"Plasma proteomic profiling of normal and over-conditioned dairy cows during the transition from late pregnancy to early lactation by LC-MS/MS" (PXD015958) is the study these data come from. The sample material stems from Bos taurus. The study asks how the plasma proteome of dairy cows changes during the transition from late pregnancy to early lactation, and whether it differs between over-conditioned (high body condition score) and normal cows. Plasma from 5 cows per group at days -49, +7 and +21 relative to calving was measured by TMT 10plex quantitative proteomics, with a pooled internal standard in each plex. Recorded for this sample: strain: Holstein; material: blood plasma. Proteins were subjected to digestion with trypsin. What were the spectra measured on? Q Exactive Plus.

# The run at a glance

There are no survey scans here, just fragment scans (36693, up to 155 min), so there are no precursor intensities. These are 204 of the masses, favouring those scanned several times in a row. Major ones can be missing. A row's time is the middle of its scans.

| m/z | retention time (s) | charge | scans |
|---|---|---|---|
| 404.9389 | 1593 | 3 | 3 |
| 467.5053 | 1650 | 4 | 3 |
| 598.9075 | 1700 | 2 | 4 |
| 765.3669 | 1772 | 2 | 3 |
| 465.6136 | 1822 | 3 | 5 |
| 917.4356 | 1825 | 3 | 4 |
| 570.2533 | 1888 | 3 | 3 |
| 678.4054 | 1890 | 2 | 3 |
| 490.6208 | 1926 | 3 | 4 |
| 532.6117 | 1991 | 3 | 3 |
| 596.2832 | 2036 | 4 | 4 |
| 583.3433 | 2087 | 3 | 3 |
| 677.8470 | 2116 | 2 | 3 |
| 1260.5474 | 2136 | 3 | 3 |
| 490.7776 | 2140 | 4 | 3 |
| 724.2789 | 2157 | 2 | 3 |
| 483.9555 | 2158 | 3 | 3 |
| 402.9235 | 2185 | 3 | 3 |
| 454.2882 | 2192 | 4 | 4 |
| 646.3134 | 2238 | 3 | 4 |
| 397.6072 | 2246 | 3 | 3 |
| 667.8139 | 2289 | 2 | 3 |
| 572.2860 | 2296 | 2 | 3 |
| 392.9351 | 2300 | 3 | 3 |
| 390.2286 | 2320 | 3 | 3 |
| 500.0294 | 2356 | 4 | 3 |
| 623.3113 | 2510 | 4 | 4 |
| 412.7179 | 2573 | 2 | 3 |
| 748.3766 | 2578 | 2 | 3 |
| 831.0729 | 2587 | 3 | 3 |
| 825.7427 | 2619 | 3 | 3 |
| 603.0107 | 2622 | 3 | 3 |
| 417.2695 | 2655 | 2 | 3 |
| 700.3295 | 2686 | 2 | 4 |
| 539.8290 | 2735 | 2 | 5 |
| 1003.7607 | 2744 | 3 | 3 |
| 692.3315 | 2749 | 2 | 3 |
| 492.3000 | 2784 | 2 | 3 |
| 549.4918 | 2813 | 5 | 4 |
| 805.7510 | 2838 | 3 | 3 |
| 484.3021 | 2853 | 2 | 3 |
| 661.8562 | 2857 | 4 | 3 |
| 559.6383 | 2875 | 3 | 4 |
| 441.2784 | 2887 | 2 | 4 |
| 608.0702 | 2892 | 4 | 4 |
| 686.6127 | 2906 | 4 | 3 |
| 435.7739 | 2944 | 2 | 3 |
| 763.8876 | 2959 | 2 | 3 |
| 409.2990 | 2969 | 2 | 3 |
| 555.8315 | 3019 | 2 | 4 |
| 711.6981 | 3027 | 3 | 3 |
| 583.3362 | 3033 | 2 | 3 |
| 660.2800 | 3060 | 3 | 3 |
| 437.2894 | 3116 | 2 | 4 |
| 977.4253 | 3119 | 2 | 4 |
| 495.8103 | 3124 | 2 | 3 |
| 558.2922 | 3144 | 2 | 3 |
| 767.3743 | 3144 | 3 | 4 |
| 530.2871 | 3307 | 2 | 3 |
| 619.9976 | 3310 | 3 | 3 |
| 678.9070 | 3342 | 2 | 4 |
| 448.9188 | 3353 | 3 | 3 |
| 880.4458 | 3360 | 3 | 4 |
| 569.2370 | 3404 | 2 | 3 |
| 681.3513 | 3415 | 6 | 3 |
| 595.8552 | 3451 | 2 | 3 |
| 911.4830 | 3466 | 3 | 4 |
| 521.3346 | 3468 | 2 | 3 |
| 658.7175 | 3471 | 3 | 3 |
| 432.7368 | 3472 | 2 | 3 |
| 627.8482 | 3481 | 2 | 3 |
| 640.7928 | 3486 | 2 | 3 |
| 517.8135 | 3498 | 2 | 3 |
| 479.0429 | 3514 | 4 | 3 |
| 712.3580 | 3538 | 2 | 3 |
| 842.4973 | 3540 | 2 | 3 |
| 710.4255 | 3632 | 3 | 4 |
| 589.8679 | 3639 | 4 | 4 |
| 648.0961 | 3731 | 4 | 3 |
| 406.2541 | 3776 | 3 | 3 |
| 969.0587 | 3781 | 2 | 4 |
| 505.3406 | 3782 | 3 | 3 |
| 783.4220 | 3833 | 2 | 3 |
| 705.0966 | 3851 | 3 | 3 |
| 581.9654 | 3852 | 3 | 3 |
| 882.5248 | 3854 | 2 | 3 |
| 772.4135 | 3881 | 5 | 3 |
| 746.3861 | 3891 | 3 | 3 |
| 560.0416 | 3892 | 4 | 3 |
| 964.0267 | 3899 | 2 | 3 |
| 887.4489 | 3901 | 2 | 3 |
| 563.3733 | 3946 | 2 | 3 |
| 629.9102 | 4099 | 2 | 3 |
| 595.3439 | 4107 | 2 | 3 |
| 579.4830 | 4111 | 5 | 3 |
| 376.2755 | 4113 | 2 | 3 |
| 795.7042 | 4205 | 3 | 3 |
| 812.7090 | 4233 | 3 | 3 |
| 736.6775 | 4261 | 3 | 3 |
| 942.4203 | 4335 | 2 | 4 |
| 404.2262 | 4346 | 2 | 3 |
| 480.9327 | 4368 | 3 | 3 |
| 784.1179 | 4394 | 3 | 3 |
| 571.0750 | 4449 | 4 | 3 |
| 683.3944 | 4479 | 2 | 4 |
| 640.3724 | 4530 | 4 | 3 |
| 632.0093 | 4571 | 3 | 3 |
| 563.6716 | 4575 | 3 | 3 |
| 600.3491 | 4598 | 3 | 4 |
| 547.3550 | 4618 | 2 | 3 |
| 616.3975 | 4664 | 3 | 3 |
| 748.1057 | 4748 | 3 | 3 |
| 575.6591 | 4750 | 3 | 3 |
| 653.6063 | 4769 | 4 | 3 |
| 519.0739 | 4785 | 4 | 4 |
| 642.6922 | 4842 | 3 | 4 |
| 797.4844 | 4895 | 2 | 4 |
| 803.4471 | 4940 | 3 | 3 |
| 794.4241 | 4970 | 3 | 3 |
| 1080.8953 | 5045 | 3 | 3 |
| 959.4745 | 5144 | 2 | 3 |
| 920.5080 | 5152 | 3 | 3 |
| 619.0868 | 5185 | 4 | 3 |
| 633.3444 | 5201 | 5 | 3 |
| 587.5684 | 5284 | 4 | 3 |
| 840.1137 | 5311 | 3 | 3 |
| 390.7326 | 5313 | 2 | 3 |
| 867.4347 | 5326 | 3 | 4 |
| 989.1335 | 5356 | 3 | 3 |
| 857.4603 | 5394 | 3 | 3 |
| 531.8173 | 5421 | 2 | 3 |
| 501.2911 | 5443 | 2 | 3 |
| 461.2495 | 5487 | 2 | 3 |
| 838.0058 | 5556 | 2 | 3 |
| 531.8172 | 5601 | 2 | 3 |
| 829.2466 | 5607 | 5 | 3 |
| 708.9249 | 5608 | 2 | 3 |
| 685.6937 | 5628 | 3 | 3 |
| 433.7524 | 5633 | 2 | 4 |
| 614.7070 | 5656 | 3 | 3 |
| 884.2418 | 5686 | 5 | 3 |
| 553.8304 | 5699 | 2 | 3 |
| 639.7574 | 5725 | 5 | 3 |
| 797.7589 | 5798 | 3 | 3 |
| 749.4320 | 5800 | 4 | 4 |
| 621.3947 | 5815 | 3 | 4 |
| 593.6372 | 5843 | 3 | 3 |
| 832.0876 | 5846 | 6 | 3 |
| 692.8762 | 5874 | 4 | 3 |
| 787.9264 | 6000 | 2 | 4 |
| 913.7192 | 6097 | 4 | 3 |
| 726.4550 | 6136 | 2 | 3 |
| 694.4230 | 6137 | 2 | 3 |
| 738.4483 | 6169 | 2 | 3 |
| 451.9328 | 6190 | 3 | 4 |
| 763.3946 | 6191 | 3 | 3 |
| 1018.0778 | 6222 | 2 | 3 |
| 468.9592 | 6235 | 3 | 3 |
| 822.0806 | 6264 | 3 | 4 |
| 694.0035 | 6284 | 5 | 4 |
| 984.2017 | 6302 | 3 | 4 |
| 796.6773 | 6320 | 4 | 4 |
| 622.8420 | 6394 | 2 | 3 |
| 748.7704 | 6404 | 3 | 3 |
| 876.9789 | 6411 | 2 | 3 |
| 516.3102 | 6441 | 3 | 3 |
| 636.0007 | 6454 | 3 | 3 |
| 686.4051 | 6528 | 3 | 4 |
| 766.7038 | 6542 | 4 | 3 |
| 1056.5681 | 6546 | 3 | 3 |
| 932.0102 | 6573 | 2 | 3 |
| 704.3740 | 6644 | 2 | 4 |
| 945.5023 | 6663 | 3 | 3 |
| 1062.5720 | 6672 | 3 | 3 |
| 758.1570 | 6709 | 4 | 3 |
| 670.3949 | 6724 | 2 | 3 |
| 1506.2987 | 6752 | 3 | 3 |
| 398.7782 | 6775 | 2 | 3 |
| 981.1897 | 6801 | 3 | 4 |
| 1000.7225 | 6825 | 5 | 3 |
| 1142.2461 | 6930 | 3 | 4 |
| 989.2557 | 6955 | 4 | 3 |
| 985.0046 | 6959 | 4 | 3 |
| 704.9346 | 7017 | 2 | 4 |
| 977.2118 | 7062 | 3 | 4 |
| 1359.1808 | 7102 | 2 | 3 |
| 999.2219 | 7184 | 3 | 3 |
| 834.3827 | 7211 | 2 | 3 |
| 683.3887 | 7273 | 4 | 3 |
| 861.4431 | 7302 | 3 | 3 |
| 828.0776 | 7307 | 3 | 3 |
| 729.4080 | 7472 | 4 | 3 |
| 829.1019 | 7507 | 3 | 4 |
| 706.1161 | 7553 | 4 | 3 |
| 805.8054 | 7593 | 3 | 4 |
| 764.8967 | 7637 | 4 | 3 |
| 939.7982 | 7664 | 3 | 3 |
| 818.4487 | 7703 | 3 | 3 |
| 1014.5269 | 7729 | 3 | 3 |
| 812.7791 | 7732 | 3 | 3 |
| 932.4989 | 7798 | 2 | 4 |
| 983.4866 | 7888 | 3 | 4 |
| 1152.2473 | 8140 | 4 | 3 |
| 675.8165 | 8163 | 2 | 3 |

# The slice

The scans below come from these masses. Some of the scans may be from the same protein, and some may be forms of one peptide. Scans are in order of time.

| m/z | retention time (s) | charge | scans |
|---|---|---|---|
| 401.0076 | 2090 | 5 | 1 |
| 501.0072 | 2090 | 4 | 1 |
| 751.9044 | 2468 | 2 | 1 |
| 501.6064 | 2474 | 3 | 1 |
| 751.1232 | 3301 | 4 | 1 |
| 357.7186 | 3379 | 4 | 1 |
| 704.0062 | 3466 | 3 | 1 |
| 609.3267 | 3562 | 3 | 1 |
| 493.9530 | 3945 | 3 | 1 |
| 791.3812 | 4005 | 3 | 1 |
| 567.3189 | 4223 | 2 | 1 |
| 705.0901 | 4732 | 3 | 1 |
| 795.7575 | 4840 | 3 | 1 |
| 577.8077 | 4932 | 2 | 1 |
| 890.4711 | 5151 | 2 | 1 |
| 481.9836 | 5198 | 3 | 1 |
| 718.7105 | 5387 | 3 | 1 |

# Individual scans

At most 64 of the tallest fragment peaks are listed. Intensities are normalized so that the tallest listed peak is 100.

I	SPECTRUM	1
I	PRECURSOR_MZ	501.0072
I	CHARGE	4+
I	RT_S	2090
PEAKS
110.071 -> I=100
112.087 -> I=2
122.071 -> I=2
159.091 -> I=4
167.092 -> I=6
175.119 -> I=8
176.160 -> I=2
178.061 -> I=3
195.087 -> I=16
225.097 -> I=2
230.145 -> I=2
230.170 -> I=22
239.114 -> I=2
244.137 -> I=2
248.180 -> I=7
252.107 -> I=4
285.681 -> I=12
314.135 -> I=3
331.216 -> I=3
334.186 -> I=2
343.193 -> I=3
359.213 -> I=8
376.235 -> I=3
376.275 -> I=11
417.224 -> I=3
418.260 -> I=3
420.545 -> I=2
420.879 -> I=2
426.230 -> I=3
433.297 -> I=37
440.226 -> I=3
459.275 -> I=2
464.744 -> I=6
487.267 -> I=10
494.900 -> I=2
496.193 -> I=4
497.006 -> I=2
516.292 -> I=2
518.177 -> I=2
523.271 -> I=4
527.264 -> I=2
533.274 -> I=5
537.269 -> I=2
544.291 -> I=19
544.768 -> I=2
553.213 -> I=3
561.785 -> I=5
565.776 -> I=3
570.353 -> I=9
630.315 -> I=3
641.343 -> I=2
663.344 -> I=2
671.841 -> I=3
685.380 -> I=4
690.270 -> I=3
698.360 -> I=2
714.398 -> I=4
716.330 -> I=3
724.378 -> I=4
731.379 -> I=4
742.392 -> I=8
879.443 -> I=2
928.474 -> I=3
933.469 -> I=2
Candidate: [TMT6plex]-EQGPTHGHGWDHGK[TMT6plex] [99%]
From: Kininogen-1 (KNG1, P01044) (or a close relative)
Explained peaks: imm(H) 110.071, y2 433.297, cleaved tag 230.170, b3 544.291, internal HG 195.087, y3^2 285.681, y1 376.275, b2 487.267, y3 570.353, b1 359.213, b5 742.392, y6^2 464.744, internal HG-28 167.092, y8^2 561.785, y7^2 533.274, y4 685.380, a5 714.398, b5-18 724.378, imm(W) 159.091, internal HGWD 496.193, internal GHG 252.107, b11^2 716.330, y4^2 343.193, b9^2 565.776, y9^2 630.315, y6 928.474, a1 331.216, b6^2 440.226, b3-17 527.264, a3 516.292, y9^3 M+1 420.879, internal TH 239.114, y9^3 420.545, b8^2 537.269, a2 459.275, b6 879.443, b4 641.343, y4-18^2 334.186

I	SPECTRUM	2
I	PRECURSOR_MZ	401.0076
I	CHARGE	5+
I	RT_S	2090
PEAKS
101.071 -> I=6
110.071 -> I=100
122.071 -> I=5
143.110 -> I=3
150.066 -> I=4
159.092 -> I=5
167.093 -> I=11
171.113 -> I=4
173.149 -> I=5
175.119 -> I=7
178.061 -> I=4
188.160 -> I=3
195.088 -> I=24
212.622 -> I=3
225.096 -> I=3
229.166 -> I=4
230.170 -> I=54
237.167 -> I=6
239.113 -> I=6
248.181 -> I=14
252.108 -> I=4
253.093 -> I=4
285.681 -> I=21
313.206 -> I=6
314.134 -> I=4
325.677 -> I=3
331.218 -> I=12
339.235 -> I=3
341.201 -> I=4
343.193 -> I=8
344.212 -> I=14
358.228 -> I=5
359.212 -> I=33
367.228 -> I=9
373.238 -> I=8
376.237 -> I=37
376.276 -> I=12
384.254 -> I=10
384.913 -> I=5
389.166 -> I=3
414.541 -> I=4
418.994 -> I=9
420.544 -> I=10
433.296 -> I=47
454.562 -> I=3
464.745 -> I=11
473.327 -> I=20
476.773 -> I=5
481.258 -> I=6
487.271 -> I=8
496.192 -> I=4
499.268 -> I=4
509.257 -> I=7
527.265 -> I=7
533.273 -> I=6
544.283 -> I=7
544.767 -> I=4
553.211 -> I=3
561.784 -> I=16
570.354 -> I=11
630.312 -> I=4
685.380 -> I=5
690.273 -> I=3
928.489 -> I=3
Same neutral mass as scan 1, in a different charge state and at about the same time. Shared peaks include scan 1's y4, y4^2, y6, y6^2, y7^2, y8^2, y9^2 and y9^3.
Candidate: [TMT6plex]-EQGPTHGHGWDHGK[TMT6plex] [99%]
From: Kininogen-1 (KNG1, P01044) (or a close relative)
Explained peaks: imm(H) 110.071, cleaved tag 230.170, y2 433.296, b1 359.212, internal HG 195.088, y3^2 285.681, y8^2 561.784, a1 331.218, y1 376.276, internal HG-28 167.093, y3 570.354, y6^2 464.745, y9^3 420.544, b2 487.271, y4^2 343.193, b3-17 527.265, internal TH 239.113, imm(Q) 101.071, y7^2 533.273, imm(W) 159.092, y4 685.380, internal HGWD 496.192, y9^2 630.312, internal DH 253.093, internal GHG 252.108, y6 928.489, internal HGHG 389.166, internal DH-28 225.096

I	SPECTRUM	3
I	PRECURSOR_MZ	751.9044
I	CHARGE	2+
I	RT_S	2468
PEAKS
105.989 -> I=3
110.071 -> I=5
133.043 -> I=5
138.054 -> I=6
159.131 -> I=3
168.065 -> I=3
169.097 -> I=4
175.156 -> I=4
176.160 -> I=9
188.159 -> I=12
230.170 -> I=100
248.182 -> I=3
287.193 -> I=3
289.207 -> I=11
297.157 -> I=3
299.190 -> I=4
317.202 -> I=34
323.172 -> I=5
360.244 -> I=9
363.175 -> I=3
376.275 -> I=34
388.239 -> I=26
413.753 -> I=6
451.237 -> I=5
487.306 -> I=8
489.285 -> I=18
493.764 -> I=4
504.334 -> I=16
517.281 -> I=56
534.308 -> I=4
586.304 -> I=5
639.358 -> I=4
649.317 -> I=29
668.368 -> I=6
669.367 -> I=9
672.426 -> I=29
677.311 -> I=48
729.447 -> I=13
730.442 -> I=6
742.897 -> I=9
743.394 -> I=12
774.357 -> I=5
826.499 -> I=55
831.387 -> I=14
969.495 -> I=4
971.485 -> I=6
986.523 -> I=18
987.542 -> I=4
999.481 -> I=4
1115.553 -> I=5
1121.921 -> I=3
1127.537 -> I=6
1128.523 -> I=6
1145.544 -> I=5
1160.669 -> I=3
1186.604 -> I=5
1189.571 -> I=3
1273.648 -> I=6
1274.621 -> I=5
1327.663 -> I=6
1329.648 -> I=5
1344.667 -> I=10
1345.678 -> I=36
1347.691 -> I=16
Candidate: [TMT6plex]-SAEC[Carbamidomethyl]PGPAQK[TMT6plex] [99%]
From: Fetuin-B (FETUB, Q58D62)
Explained peaks: cleaved tag 230.170, b3 517.281, y6 826.499, b4 677.311, y1 376.275, b1 317.202, a4 649.317, y4 672.426, b2 388.239, y7 986.523, a3 489.285, y2 504.334, b6 831.387, y5 729.447, precursor-17^2 743.394, a1 289.207, a2 360.244, precursor-18^2 742.897, y2-17 487.306, b9 1127.537, a8 971.485, y6^2 413.753, y8 1115.553, y9 1186.604, b5 774.357, imm(C(cam)) 133.043, internal PGPA 323.172, b8 999.481, y7^2 493.764, y7-17 969.495, internal PA 169.097, internal PAQ 297.157

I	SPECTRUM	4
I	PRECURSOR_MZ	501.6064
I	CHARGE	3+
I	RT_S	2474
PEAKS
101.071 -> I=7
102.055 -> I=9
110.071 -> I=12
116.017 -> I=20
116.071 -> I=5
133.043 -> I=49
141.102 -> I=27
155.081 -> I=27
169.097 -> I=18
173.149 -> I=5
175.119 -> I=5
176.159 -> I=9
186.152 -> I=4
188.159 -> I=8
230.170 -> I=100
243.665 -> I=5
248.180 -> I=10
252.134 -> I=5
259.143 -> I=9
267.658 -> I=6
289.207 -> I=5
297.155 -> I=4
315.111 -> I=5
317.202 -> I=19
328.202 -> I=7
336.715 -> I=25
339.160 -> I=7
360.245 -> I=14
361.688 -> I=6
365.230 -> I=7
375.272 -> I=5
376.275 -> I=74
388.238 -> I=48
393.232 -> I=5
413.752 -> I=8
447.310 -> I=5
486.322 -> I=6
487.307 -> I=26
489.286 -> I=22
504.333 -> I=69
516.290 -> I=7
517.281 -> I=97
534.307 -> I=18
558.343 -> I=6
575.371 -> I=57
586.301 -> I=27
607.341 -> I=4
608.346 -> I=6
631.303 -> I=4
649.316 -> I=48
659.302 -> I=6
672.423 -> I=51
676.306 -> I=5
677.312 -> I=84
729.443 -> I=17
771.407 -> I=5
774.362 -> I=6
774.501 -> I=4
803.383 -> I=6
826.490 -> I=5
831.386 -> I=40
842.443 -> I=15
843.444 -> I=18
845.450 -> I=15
The same neutral mass as scan 3, in a different charge state and at about the same time. Recurring here: that scan's b5, b6, y1, y2, y4, y5, y6 and y6^2.
Candidate: [TMT6plex]-SAEC[Carbamidomethyl]PGPAQK[TMT6plex] [99%]
From: Fetuin-B (FETUB, Q58D62)
Explained peaks: cleaved tag 230.170, b3 517.281, b4 677.312, y1 376.275, y2 504.333, y3 575.371, y4 672.423, imm(C(cam)) 133.043, b2 388.238, a4 649.316, b6 831.386, internal PA-28 141.102, internal PG 155.081, y2-17 487.307, y4^2 336.715, a3 489.286, b1 317.202, internal PA 169.097, y5 729.443, a2 360.245, imm(E) 102.055, y6^2 413.752, imm(Q) 101.071, y4-17^2 328.202, y2-18 486.322, b5 774.362, b4-18 659.302, y3-17 558.343, internal PGP 252.134, y6 826.490, a1 289.207, internal C[Carbamidomethyl]PG 315.111, internal PAQ 297.155

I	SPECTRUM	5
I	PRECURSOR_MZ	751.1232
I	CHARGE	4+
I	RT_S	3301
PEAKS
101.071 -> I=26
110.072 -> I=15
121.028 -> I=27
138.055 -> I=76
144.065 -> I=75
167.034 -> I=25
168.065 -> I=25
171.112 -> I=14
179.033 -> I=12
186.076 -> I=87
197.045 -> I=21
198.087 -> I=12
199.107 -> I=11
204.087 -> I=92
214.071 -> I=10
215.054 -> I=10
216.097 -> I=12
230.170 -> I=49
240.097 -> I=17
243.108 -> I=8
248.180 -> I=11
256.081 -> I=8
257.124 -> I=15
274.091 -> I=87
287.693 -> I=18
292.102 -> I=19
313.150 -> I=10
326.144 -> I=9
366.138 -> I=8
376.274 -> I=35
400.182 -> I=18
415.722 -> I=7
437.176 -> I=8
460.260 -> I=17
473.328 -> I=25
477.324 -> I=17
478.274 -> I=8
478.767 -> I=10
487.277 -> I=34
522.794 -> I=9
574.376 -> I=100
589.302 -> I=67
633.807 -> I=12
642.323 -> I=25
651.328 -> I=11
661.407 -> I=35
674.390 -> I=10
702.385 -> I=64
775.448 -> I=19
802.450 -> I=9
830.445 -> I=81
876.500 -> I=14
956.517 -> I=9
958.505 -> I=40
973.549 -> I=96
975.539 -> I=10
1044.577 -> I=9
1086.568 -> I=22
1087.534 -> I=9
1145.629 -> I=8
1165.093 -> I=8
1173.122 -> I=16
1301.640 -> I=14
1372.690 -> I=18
Candidate: [TMT6plex]-TEELQQQNTAPTNSPTK[TMT6plex] with O-linked sugar of composition HexNAc1Hex1NeuAc1 (+656.228 Da); the site is not settled [90%]
From: Fetuin-B (FETUB, Q58D62)
Explained peaks: y3 574.376, y7 973.549, oxonium HexNAc 204.087, oxonium NeuAc-H2O 274.091, oxonium HexNAc-H2O 186.076, b5 830.445, oxonium HexNAc fragment 138.055, oxonium HexNAc fragment 144.065, b3 589.302, b4 702.385, cleaved tag 230.170, b6 958.505, y1 376.274, y4 661.407, y7^2 487.277, imm(Q) 101.071, oxonium HexNAc-2H2O 168.065, b7 1086.568, y5 775.448, oxonium NeuAc 292.102, b10 1372.690, y3^2 287.693, internal PTNS 400.182, b2 460.260, y2 477.324, Y0^2 1173.122, internal QQ 257.124, y6 876.500, internal PT-28 171.112, b9 1301.640, internal NT-18 198.087, internal NT 216.097, internal PT 199.107, internal PTN 313.150, y7-17^2 478.767, a4 674.390, y7-17 956.517, y8^2 522.794, a5 802.450, y8 1044.577, y9 1145.629, oxonium HexHexNAc 366.138, y7-18^2 478.274, internal QN 243.108

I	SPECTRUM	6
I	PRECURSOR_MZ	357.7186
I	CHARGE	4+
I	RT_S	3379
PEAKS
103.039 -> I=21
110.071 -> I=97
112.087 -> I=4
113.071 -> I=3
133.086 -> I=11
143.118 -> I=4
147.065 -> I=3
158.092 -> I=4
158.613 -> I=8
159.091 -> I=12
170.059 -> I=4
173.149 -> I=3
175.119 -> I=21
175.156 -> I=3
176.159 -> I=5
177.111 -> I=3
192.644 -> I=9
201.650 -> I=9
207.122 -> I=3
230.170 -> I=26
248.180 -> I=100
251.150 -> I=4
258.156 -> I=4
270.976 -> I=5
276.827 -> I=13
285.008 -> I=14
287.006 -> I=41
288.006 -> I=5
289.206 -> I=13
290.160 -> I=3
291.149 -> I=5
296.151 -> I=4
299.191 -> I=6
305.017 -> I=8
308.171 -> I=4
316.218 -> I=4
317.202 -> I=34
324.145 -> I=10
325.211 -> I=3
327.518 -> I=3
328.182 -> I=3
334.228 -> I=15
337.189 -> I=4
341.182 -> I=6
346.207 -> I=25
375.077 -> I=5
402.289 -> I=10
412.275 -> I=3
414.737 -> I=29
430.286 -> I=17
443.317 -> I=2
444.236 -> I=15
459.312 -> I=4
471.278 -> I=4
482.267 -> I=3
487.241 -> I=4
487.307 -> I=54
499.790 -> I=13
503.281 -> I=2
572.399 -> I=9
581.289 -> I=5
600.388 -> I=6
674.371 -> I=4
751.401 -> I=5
Candidate: unidentified

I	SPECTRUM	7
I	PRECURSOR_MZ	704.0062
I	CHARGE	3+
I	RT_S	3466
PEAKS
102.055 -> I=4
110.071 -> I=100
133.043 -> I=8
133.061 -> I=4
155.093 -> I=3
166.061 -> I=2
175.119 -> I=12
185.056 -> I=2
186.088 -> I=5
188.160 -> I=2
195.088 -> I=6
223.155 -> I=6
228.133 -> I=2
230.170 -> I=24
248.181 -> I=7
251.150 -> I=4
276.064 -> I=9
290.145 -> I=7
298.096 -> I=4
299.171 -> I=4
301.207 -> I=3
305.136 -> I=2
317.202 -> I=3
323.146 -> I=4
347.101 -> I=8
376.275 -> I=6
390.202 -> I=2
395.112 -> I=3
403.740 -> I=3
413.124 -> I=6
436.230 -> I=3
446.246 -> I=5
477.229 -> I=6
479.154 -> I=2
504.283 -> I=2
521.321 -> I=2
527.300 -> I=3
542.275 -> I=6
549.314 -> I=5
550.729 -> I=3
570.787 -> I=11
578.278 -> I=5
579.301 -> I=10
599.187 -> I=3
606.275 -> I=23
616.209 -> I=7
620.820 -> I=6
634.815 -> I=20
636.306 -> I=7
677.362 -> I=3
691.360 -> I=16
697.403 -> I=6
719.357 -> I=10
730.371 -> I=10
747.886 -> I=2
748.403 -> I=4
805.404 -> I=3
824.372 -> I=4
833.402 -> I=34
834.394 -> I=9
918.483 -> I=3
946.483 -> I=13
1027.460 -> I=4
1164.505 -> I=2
Candidate: [TMT6plex]-SC[Carbamidomethyl]EINIHGQILHC[Carbamidomethyl]DAN [99%]
From: Kininogen-1 (KNG1, P01044) (or a close relative)
Explained peaks: imm(H) 110.071, b5 833.402, cleaved tag 230.170, b3 606.275, b9^2 634.815, b10^2 691.360, b6 946.483, b8^2 570.787, b4 719.357, internal C[Carbamidomethyl]D 276.064, internal C[Carbamidomethyl]DA 347.101, imm(C(cam)) 133.043, y5 616.209, internal IH-28 223.155, internal HG 195.088, b7^2 542.275, internal HC[Carbamidomethyl]D 413.124, b2 477.229, a3 578.278, y2-18 186.088, internal HGQ 323.146, y1 133.061, internal HC[Carbamidomethyl] 298.096, imm(E) 102.055, y9 1027.460, internal GQI 299.171, internal IH 251.150, y7-18 824.372, a5 805.404, a6 918.483, y5-17 599.187, b1 317.202, internal IHGQ 436.230, internal IN 228.133, y4 479.154

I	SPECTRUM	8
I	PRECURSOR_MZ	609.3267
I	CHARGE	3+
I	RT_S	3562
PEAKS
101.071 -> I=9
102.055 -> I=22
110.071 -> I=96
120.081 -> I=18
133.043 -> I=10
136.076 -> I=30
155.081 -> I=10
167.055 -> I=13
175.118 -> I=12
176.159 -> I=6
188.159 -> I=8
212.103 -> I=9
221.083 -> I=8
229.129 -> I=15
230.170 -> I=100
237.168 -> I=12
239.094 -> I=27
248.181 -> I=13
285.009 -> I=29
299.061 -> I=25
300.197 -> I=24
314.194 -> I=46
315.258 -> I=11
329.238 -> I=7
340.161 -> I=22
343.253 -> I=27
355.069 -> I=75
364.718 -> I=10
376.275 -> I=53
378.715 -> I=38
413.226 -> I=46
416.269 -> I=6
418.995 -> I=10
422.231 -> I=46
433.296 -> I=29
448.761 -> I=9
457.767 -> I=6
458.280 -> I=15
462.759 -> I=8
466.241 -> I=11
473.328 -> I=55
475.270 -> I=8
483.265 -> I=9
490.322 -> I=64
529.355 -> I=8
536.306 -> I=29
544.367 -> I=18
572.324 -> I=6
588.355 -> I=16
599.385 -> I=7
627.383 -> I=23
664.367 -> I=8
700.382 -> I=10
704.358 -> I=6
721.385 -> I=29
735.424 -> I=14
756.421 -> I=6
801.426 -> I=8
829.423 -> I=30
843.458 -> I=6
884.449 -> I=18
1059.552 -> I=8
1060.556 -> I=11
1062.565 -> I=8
Candidate: [TMT6plex]-IFHESVYGQC[Carbamidomethyl]K[TMT6plex] [99%]
From: Fetuin-B (FETUB, Q58D62)
Explained peaks: cleaved tag 230.170, imm(H) 110.071, b2 490.322, y1 376.275, b5^2 422.231, b3^2 314.194, b5-18^2 413.226, b4^2 378.715, imm(Y) 136.076, y2 536.306, y4 721.385, b1 343.253, b3 627.383, imm(E) 102.055, y5 884.449, imm(F) 120.081, a1 315.258, imm(C(cam)) 133.043, imm(Q) 101.071, y3 664.367, b6-18^2 462.759, a3 599.385, b5 843.458, y4-17 704.358, b4 756.421
Likely also present: [TMT6plex]-LDNQEPGGQIAPK[TMT6plex] (3+, m/z 609.01): b2 458.280, y2 473.328, y3 544.367, b3 572.324, b4 700.382, b5 829.423

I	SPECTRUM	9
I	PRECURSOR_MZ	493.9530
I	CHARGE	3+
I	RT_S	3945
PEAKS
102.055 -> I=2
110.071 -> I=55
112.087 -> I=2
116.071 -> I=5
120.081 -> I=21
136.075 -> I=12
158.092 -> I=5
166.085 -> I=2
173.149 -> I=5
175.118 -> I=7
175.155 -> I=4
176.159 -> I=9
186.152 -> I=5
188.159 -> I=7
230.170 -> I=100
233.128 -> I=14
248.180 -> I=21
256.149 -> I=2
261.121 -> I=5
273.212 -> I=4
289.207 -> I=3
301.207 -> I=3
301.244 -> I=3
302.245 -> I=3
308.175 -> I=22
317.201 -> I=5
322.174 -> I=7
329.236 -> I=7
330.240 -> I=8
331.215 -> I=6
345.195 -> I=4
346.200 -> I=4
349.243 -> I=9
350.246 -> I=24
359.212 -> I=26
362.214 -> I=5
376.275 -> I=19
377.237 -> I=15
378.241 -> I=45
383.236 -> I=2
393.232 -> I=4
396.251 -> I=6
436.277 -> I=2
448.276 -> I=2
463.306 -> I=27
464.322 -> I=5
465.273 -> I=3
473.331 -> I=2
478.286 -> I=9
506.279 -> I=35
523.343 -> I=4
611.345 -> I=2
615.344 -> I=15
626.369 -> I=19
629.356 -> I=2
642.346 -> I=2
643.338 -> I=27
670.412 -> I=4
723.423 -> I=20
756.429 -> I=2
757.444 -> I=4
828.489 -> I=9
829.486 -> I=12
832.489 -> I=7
Candidate: [TMT6plex]-EFHIPYSK[TMT6plex] via the M+1 peak [99%]
From: Complement C1s subcomponent (C1S, Q0VCX1)
Explained peaks: cleaved tag 230.170, imm(H) 110.071, b2 506.279, y2 463.306, b3 643.338, b1 359.212, imm(F) 120.081, y4 723.423, y1 376.275, y3 626.369, a3 615.344, internal PY-28 233.128, imm(Y) 136.075, a2 478.286, b3^2 322.174, a1 331.215, internal PY 261.121, y4^2 362.214, b4 756.429, imm(E) 102.055

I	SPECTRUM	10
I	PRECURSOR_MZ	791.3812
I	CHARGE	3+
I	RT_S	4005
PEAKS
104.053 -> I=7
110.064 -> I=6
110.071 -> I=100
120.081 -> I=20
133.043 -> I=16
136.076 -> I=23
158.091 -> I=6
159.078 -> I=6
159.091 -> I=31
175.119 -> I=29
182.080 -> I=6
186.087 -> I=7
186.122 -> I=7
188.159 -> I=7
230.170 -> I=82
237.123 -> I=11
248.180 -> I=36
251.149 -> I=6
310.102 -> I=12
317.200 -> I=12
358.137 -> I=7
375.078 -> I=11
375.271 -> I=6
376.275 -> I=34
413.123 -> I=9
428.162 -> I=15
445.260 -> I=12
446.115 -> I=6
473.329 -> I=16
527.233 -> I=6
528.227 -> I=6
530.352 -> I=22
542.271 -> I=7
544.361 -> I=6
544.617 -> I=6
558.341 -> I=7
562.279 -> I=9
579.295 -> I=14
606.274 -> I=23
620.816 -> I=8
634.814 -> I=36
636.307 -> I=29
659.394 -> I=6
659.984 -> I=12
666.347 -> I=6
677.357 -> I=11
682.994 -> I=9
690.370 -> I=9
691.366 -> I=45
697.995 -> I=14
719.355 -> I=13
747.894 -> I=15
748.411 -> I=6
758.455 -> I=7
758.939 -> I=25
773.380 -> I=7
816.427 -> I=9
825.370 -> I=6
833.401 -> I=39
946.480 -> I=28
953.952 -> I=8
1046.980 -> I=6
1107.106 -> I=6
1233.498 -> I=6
Against scan 7, the neutral mass is about 262.12 Da heavier. Shared peaks include that scan's b1, b3, b4, b5, b6, b7^2 and b9^2.
Candidate: [TMT6plex]-SC[Carbamidomethyl]EINIHGQILHC[Carbamidomethyl]DANVY [99%]
From: Kininogen-1 (KNG1, P01044) (or a close relative)
Explained peaks: imm(H) 110.071, cleaved tag 230.170, b5 833.401, b9^2 634.814, b6 946.480, imm(Y) 136.076, b3 606.274, imm(C(cam)) 133.043, b11^2 747.894, b4 719.355, b1 317.200, internal HC[Carbamidomethyl]D 413.123, b8-17^2 562.279, b12^2 816.427, b14^2 953.952, b7^2 542.271, y1 182.080

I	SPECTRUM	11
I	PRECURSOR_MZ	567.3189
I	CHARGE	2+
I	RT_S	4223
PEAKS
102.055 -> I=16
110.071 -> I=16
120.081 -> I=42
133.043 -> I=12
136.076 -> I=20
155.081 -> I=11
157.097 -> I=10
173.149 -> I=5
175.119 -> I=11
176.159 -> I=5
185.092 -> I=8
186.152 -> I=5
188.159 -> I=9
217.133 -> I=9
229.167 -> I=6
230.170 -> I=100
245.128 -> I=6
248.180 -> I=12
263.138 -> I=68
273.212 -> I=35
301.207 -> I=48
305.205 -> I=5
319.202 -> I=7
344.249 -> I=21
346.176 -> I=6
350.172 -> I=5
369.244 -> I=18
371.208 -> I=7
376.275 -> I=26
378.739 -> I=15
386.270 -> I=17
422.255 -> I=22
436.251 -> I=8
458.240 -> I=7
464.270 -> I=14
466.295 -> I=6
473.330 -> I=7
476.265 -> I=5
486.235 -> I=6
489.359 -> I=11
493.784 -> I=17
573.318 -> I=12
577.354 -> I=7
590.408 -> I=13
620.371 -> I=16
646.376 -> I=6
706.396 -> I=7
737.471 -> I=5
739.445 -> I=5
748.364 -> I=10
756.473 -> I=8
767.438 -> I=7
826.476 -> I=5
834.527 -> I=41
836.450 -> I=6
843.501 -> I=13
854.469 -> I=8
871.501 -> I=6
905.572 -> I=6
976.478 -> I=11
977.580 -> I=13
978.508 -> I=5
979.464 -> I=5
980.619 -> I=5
Candidate: [TMT6plex]-RPPGFSPF [95%]
From: Kininogen-1 (KNG1, P01044) (or a close relative)
Explained peaks: cleaved tag 230.170, y2 263.138, imm(F) 120.081, b1 386.270, b4-17 620.371, a6 843.501, y7 748.364, b6^2 436.251, b6-17 854.469, b5-17 767.438, b4^2 319.202, b2-17 466.295, y2-18 245.128, internal PPGFS 486.235, b6 871.501, y3 350.172, b7-17^2 476.265

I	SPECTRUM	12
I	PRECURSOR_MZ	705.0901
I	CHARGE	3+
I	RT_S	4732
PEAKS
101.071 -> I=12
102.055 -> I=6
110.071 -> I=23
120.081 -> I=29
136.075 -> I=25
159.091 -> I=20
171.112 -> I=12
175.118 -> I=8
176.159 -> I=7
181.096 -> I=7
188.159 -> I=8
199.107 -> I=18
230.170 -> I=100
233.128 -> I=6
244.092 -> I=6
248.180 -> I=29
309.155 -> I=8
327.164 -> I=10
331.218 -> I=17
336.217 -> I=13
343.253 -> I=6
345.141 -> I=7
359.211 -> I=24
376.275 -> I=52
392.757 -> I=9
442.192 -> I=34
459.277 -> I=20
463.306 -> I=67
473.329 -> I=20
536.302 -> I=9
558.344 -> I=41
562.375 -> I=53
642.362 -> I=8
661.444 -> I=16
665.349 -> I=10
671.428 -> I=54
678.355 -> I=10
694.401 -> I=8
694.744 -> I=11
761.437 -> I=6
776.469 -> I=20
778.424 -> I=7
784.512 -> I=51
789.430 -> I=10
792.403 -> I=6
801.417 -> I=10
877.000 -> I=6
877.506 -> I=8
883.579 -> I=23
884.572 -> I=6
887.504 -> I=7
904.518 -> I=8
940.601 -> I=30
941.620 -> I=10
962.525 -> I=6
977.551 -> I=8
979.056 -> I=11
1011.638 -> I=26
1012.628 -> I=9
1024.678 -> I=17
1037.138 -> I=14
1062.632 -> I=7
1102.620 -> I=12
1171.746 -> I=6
Candidate: [TMT6plex]-TQVLLVGAPTQDVVSK[TMT6plex] [99%]
From: Phosphatidylinositol-glycan-specific phospholipase D (GPLD1, P80109)
Explained peaks: cleaved tag 230.170, y2 463.306, b4 671.428, y3 562.375, y1 376.275, b5 784.512, b3 558.344, internal PTQD 442.192, b7 940.601, b8 1011.638, b6 883.579, y5 776.469, b2 459.277, internal PT 199.107, b1 331.218, y4 661.444, y8 1102.620, internal PT-28 171.112, imm(Q) 101.071, internal PTQ 327.164, internal PTQ-18 309.155, internal PT-18 181.096, internal TQD 345.141, y6-17 887.504, internal QD 244.092

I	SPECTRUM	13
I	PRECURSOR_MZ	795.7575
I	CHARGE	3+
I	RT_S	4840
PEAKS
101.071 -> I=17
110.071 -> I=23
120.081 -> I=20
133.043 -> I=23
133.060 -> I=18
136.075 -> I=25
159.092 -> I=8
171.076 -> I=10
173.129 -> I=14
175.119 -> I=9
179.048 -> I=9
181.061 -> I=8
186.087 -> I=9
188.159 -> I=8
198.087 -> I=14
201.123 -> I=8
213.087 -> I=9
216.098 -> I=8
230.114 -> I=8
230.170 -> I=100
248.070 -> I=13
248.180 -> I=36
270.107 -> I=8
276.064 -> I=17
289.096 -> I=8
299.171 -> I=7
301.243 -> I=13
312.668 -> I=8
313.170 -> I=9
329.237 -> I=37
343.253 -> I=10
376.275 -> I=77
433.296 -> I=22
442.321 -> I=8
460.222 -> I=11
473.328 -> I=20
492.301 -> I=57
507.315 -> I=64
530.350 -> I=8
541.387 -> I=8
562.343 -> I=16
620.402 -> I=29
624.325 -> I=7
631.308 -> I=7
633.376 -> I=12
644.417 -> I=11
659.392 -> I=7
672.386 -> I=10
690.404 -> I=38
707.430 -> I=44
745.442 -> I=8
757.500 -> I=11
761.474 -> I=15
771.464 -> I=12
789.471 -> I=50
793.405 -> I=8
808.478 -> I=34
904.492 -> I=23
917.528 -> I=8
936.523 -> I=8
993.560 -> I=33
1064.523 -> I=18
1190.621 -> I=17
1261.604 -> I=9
Candidate: [TMT6plex]-VYPTVN[Deamidated]C[Carbamidomethyl]QSLGQTSLMK[TMT6plex] [99%]
From: a variant or close relative of Kininogen-1 (KNG1, P01044)
Explained peaks: cleaved tag 230.170, y1 376.275, y2 507.315, b2 492.301, b5 789.471, y4 707.430, b4 690.404, b1 329.237, y5 808.478, y7 993.560, y3 620.402, imm(Y) 136.075, b6 904.492, imm(C(cam)) 133.043, b7 1064.523, internal N[Deamidated]C[Carbamidomethyl] 276.064, imm(Q) 101.071, a5 761.474, internal TV-28 173.129, internal QS-18 198.087, internal N[Deamidated]C[Carbamidomethyl]-28 248.070, a1 301.243, b5-18 771.464, b4-18 672.386, b9-18 1261.604, internal GQ 186.087, internal QS 216.098, internal QT 230.114, internal TV 201.123, internal C[Carbamidomethyl]Q 289.096, internal LGQ 299.171

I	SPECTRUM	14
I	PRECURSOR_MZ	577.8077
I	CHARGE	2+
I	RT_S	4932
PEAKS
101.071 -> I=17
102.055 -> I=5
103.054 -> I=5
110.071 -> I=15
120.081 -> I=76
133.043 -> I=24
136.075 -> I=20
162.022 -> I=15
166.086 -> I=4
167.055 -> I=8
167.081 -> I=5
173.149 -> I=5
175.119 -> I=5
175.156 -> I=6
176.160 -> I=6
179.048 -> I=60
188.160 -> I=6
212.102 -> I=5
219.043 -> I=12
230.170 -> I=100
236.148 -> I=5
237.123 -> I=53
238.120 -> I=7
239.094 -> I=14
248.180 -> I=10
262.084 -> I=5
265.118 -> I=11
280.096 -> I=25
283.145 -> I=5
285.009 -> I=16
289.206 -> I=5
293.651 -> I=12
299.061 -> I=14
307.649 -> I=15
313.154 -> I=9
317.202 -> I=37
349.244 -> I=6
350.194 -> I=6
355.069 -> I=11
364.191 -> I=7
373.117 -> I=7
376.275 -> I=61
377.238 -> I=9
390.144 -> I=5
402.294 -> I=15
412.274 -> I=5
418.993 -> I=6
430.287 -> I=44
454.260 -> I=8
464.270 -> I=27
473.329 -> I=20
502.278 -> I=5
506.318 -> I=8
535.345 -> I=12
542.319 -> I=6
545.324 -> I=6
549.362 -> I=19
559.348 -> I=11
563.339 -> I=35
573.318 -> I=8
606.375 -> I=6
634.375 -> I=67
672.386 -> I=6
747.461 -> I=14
Candidate: [TMT6plex]-FSVAIQTC[Carbamidomethyl] [99%]
From: Kininogen-1 (KNG1, P01044) (or a close relative)
Explained peaks: cleaved tag 230.170, imm(F) 120.081, b4 634.375, y1 179.048, b3 563.339, b2 464.270, y2 280.096, imm(C(cam)) 133.043, imm(Q) 101.071, b5 747.461, a3 535.345, b1 377.238, b3-18 545.324, a1 349.244, y3-18 390.144, y2-18 262.084

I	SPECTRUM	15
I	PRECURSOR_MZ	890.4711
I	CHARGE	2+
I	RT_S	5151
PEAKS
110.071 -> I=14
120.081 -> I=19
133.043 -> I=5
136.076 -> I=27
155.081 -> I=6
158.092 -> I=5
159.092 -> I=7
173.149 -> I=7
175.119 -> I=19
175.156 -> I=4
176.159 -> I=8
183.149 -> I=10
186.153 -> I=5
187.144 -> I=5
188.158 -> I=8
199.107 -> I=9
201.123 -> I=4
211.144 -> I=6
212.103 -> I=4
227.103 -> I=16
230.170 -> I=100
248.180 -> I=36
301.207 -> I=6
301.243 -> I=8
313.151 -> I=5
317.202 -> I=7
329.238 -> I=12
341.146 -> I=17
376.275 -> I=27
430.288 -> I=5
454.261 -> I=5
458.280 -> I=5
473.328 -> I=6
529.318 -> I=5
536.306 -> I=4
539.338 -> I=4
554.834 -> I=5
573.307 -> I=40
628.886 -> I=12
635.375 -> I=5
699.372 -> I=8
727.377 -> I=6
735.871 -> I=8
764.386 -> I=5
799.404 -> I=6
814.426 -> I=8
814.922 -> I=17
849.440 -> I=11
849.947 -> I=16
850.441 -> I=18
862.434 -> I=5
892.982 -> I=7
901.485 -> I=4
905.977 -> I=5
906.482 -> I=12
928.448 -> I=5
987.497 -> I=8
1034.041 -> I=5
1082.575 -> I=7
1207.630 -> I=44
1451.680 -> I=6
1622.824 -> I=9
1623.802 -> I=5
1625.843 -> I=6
Candidate: [TMT6plex]-VEDPESTLFGSITR [90%]
From: Complement C1s subcomponent (C1S, Q0VCX1)
Explained peaks: cleaved tag 230.170, y11 1207.630, b3 573.307, y1 175.119, imm(F) 120.081, b1 329.238, a1 301.243, b5 799.404, b2 458.280, a2 430.288, y1-17 158.092

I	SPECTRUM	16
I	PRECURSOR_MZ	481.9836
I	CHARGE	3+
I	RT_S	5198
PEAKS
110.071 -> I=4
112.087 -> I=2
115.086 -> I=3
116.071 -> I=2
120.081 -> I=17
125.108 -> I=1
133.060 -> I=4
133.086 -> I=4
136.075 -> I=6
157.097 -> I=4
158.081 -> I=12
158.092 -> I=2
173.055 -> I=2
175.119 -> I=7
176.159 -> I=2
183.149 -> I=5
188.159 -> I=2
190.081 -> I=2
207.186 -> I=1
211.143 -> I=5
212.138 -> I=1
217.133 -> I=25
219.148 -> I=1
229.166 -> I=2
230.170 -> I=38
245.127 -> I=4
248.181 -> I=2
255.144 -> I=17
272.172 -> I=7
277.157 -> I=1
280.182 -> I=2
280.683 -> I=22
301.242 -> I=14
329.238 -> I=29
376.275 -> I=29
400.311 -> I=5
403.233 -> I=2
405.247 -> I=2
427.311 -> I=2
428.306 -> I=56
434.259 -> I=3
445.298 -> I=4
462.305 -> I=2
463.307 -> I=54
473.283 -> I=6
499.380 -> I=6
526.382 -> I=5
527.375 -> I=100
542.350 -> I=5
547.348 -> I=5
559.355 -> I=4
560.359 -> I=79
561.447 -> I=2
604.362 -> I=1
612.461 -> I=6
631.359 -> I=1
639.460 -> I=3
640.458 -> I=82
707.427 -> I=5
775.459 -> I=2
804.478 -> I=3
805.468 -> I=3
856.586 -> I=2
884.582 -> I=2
Candidate: [TMT6plex]-VVVLPFPSK[TMT6plex] [99%]
From: Fetuin-B (FETUB, Q58D62)
Explained peaks: b3 527.375, b4 640.458, y3 560.359, b2 428.306, y2 463.307, cleaved tag 230.170, b1 329.238, y1 376.275, internal PF-28 217.133, y3^2 280.683, imm(F) 120.081, a1 301.242, y3-17^2 272.172, a3 499.380, a4 612.461, internal LP 211.143, internal LP-28 183.149, y3-18 542.350, y4 707.427, a2 400.311, internal PF 245.127, y2-18 445.298, y5 804.478, b6 884.582, a6 856.586

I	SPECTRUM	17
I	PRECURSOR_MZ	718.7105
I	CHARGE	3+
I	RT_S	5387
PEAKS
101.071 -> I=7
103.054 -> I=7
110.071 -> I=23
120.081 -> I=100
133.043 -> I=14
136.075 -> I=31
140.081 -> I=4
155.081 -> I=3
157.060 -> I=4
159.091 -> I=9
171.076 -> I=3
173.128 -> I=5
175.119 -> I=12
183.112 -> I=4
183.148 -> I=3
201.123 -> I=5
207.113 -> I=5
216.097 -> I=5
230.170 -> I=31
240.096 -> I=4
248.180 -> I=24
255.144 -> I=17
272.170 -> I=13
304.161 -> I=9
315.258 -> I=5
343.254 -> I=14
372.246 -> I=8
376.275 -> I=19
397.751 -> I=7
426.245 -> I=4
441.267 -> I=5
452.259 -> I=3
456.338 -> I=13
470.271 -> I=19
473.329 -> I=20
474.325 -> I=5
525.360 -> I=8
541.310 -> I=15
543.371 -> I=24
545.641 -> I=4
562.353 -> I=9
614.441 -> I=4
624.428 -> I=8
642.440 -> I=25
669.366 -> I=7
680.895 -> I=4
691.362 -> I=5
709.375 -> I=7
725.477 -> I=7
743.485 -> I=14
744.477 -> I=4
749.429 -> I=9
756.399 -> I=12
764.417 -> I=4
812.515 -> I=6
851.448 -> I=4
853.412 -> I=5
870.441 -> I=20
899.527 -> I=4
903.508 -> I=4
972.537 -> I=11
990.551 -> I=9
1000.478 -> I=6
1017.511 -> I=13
Candidate: [TMT6plex]-IISVTC[Carbamidomethyl]SFFNSQAPTPR [99%]
From: Fetuin-B (FETUB, Q58D62)
Explained peaks: imm(F) 120.081, cleaved tag 230.170, b4 642.440, b3 543.371, y8 870.441, y4 470.271, y2-17 255.144, y5 541.310, imm(C(cam)) 133.043, b5 743.485, b1 343.254, b2 456.338, y9 1017.511, y2 272.170, y1 175.119, y7 756.399, b7-18 972.537, b7 990.551, b3-18 525.360, b4-18 624.428, imm(Q) 101.071, y6 669.366, b5-18 725.477, y9-17 1000.478, y8-17 853.412, a1 315.258, internal IS 201.123, internal IS-28 173.128, internal SQ 216.097, internal IS-18 183.112, b6 903.508, a4 614.441, y4-18 452.259

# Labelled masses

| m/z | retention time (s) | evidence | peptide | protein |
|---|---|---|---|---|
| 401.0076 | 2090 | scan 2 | [TMT6plex]-EQGPTHGHGWDHGK[TMT6plex] | KNG1 (or a close relative) |
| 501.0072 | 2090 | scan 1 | [TMT6plex]-EQGPTHGHGWDHGK[TMT6plex] | KNG1 (or a close relative) |
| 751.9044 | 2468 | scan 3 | [TMT6plex]-SAEC[Carbamidomethyl]PGPAQK[TMT6plex] | FETUB |
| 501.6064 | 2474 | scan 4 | [TMT6plex]-SAEC[Carbamidomethyl]PGPAQK[TMT6plex] | FETUB |
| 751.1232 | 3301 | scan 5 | [TMT6plex]-TEELQQQNTAPTNSPTK[TMT6plex] with O-linked sugar of composition HexNAc1Hex1NeuAc1 (+656.228 Da) (unlocalised) | FETUB |
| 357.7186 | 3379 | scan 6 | no label | - |
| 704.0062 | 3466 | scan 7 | [TMT6plex]-SC[Carbamidomethyl]EINIHGQILHC[Carbamidomethyl]DAN | KNG1 (or a close relative) |
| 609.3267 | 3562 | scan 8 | [TMT6plex]-IFHESVYGQC[Carbamidomethyl]K[TMT6plex] | FETUB |
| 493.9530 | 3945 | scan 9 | [TMT6plex]-EFHIPYSK[TMT6plex] via the M+1 peak | C1S |
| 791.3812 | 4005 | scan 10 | [TMT6plex]-SC[Carbamidomethyl]EINIHGQILHC[Carbamidomethyl]DANVY | KNG1 (or a close relative) |
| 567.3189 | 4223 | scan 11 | [TMT6plex]-RPPGFSPF | KNG1 (or a close relative) |
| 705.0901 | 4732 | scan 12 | [TMT6plex]-TQVLLVGAPTQDVVSK[TMT6plex] | GPLD1 |
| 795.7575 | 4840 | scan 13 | [TMT6plex]-VYPTVN[Deamidated]C[Carbamidomethyl]QSLGQTSLMK[TMT6plex] | a variant or close relative of KNG1 |
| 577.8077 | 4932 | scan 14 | [TMT6plex]-FSVAIQTC[Carbamidomethyl] | KNG1 (or a close relative) |
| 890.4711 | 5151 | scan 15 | [TMT6plex]-VEDPESTLFGSITR | C1S |
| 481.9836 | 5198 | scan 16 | [TMT6plex]-VVVLPFPSK[TMT6plex] | FETUB |
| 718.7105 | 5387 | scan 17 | [TMT6plex]-IISVTC[Carbamidomethyl]SFFNSQAPTPR | FETUB |

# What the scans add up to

- Scans 1, 2, 7, 10, 11, 13 and 14: 6 peptides of Kininogen-1 (KNG1, P01044) or of its close relatives.
- Scans 3, 4, 5, 8, 16 and 17: 5 peptides of Fetuin-B (FETUB, Q58D62). These scans cover residues 109-119, 252-268, 284-300, 358-366 and 370-379 of its 387 residues.
- Scans 9 and 15: 2 peptides of Complement C1s subcomponent (C1S, Q0VCX1). These scans cover residues 98-105 and 370-383 of its 689 residues.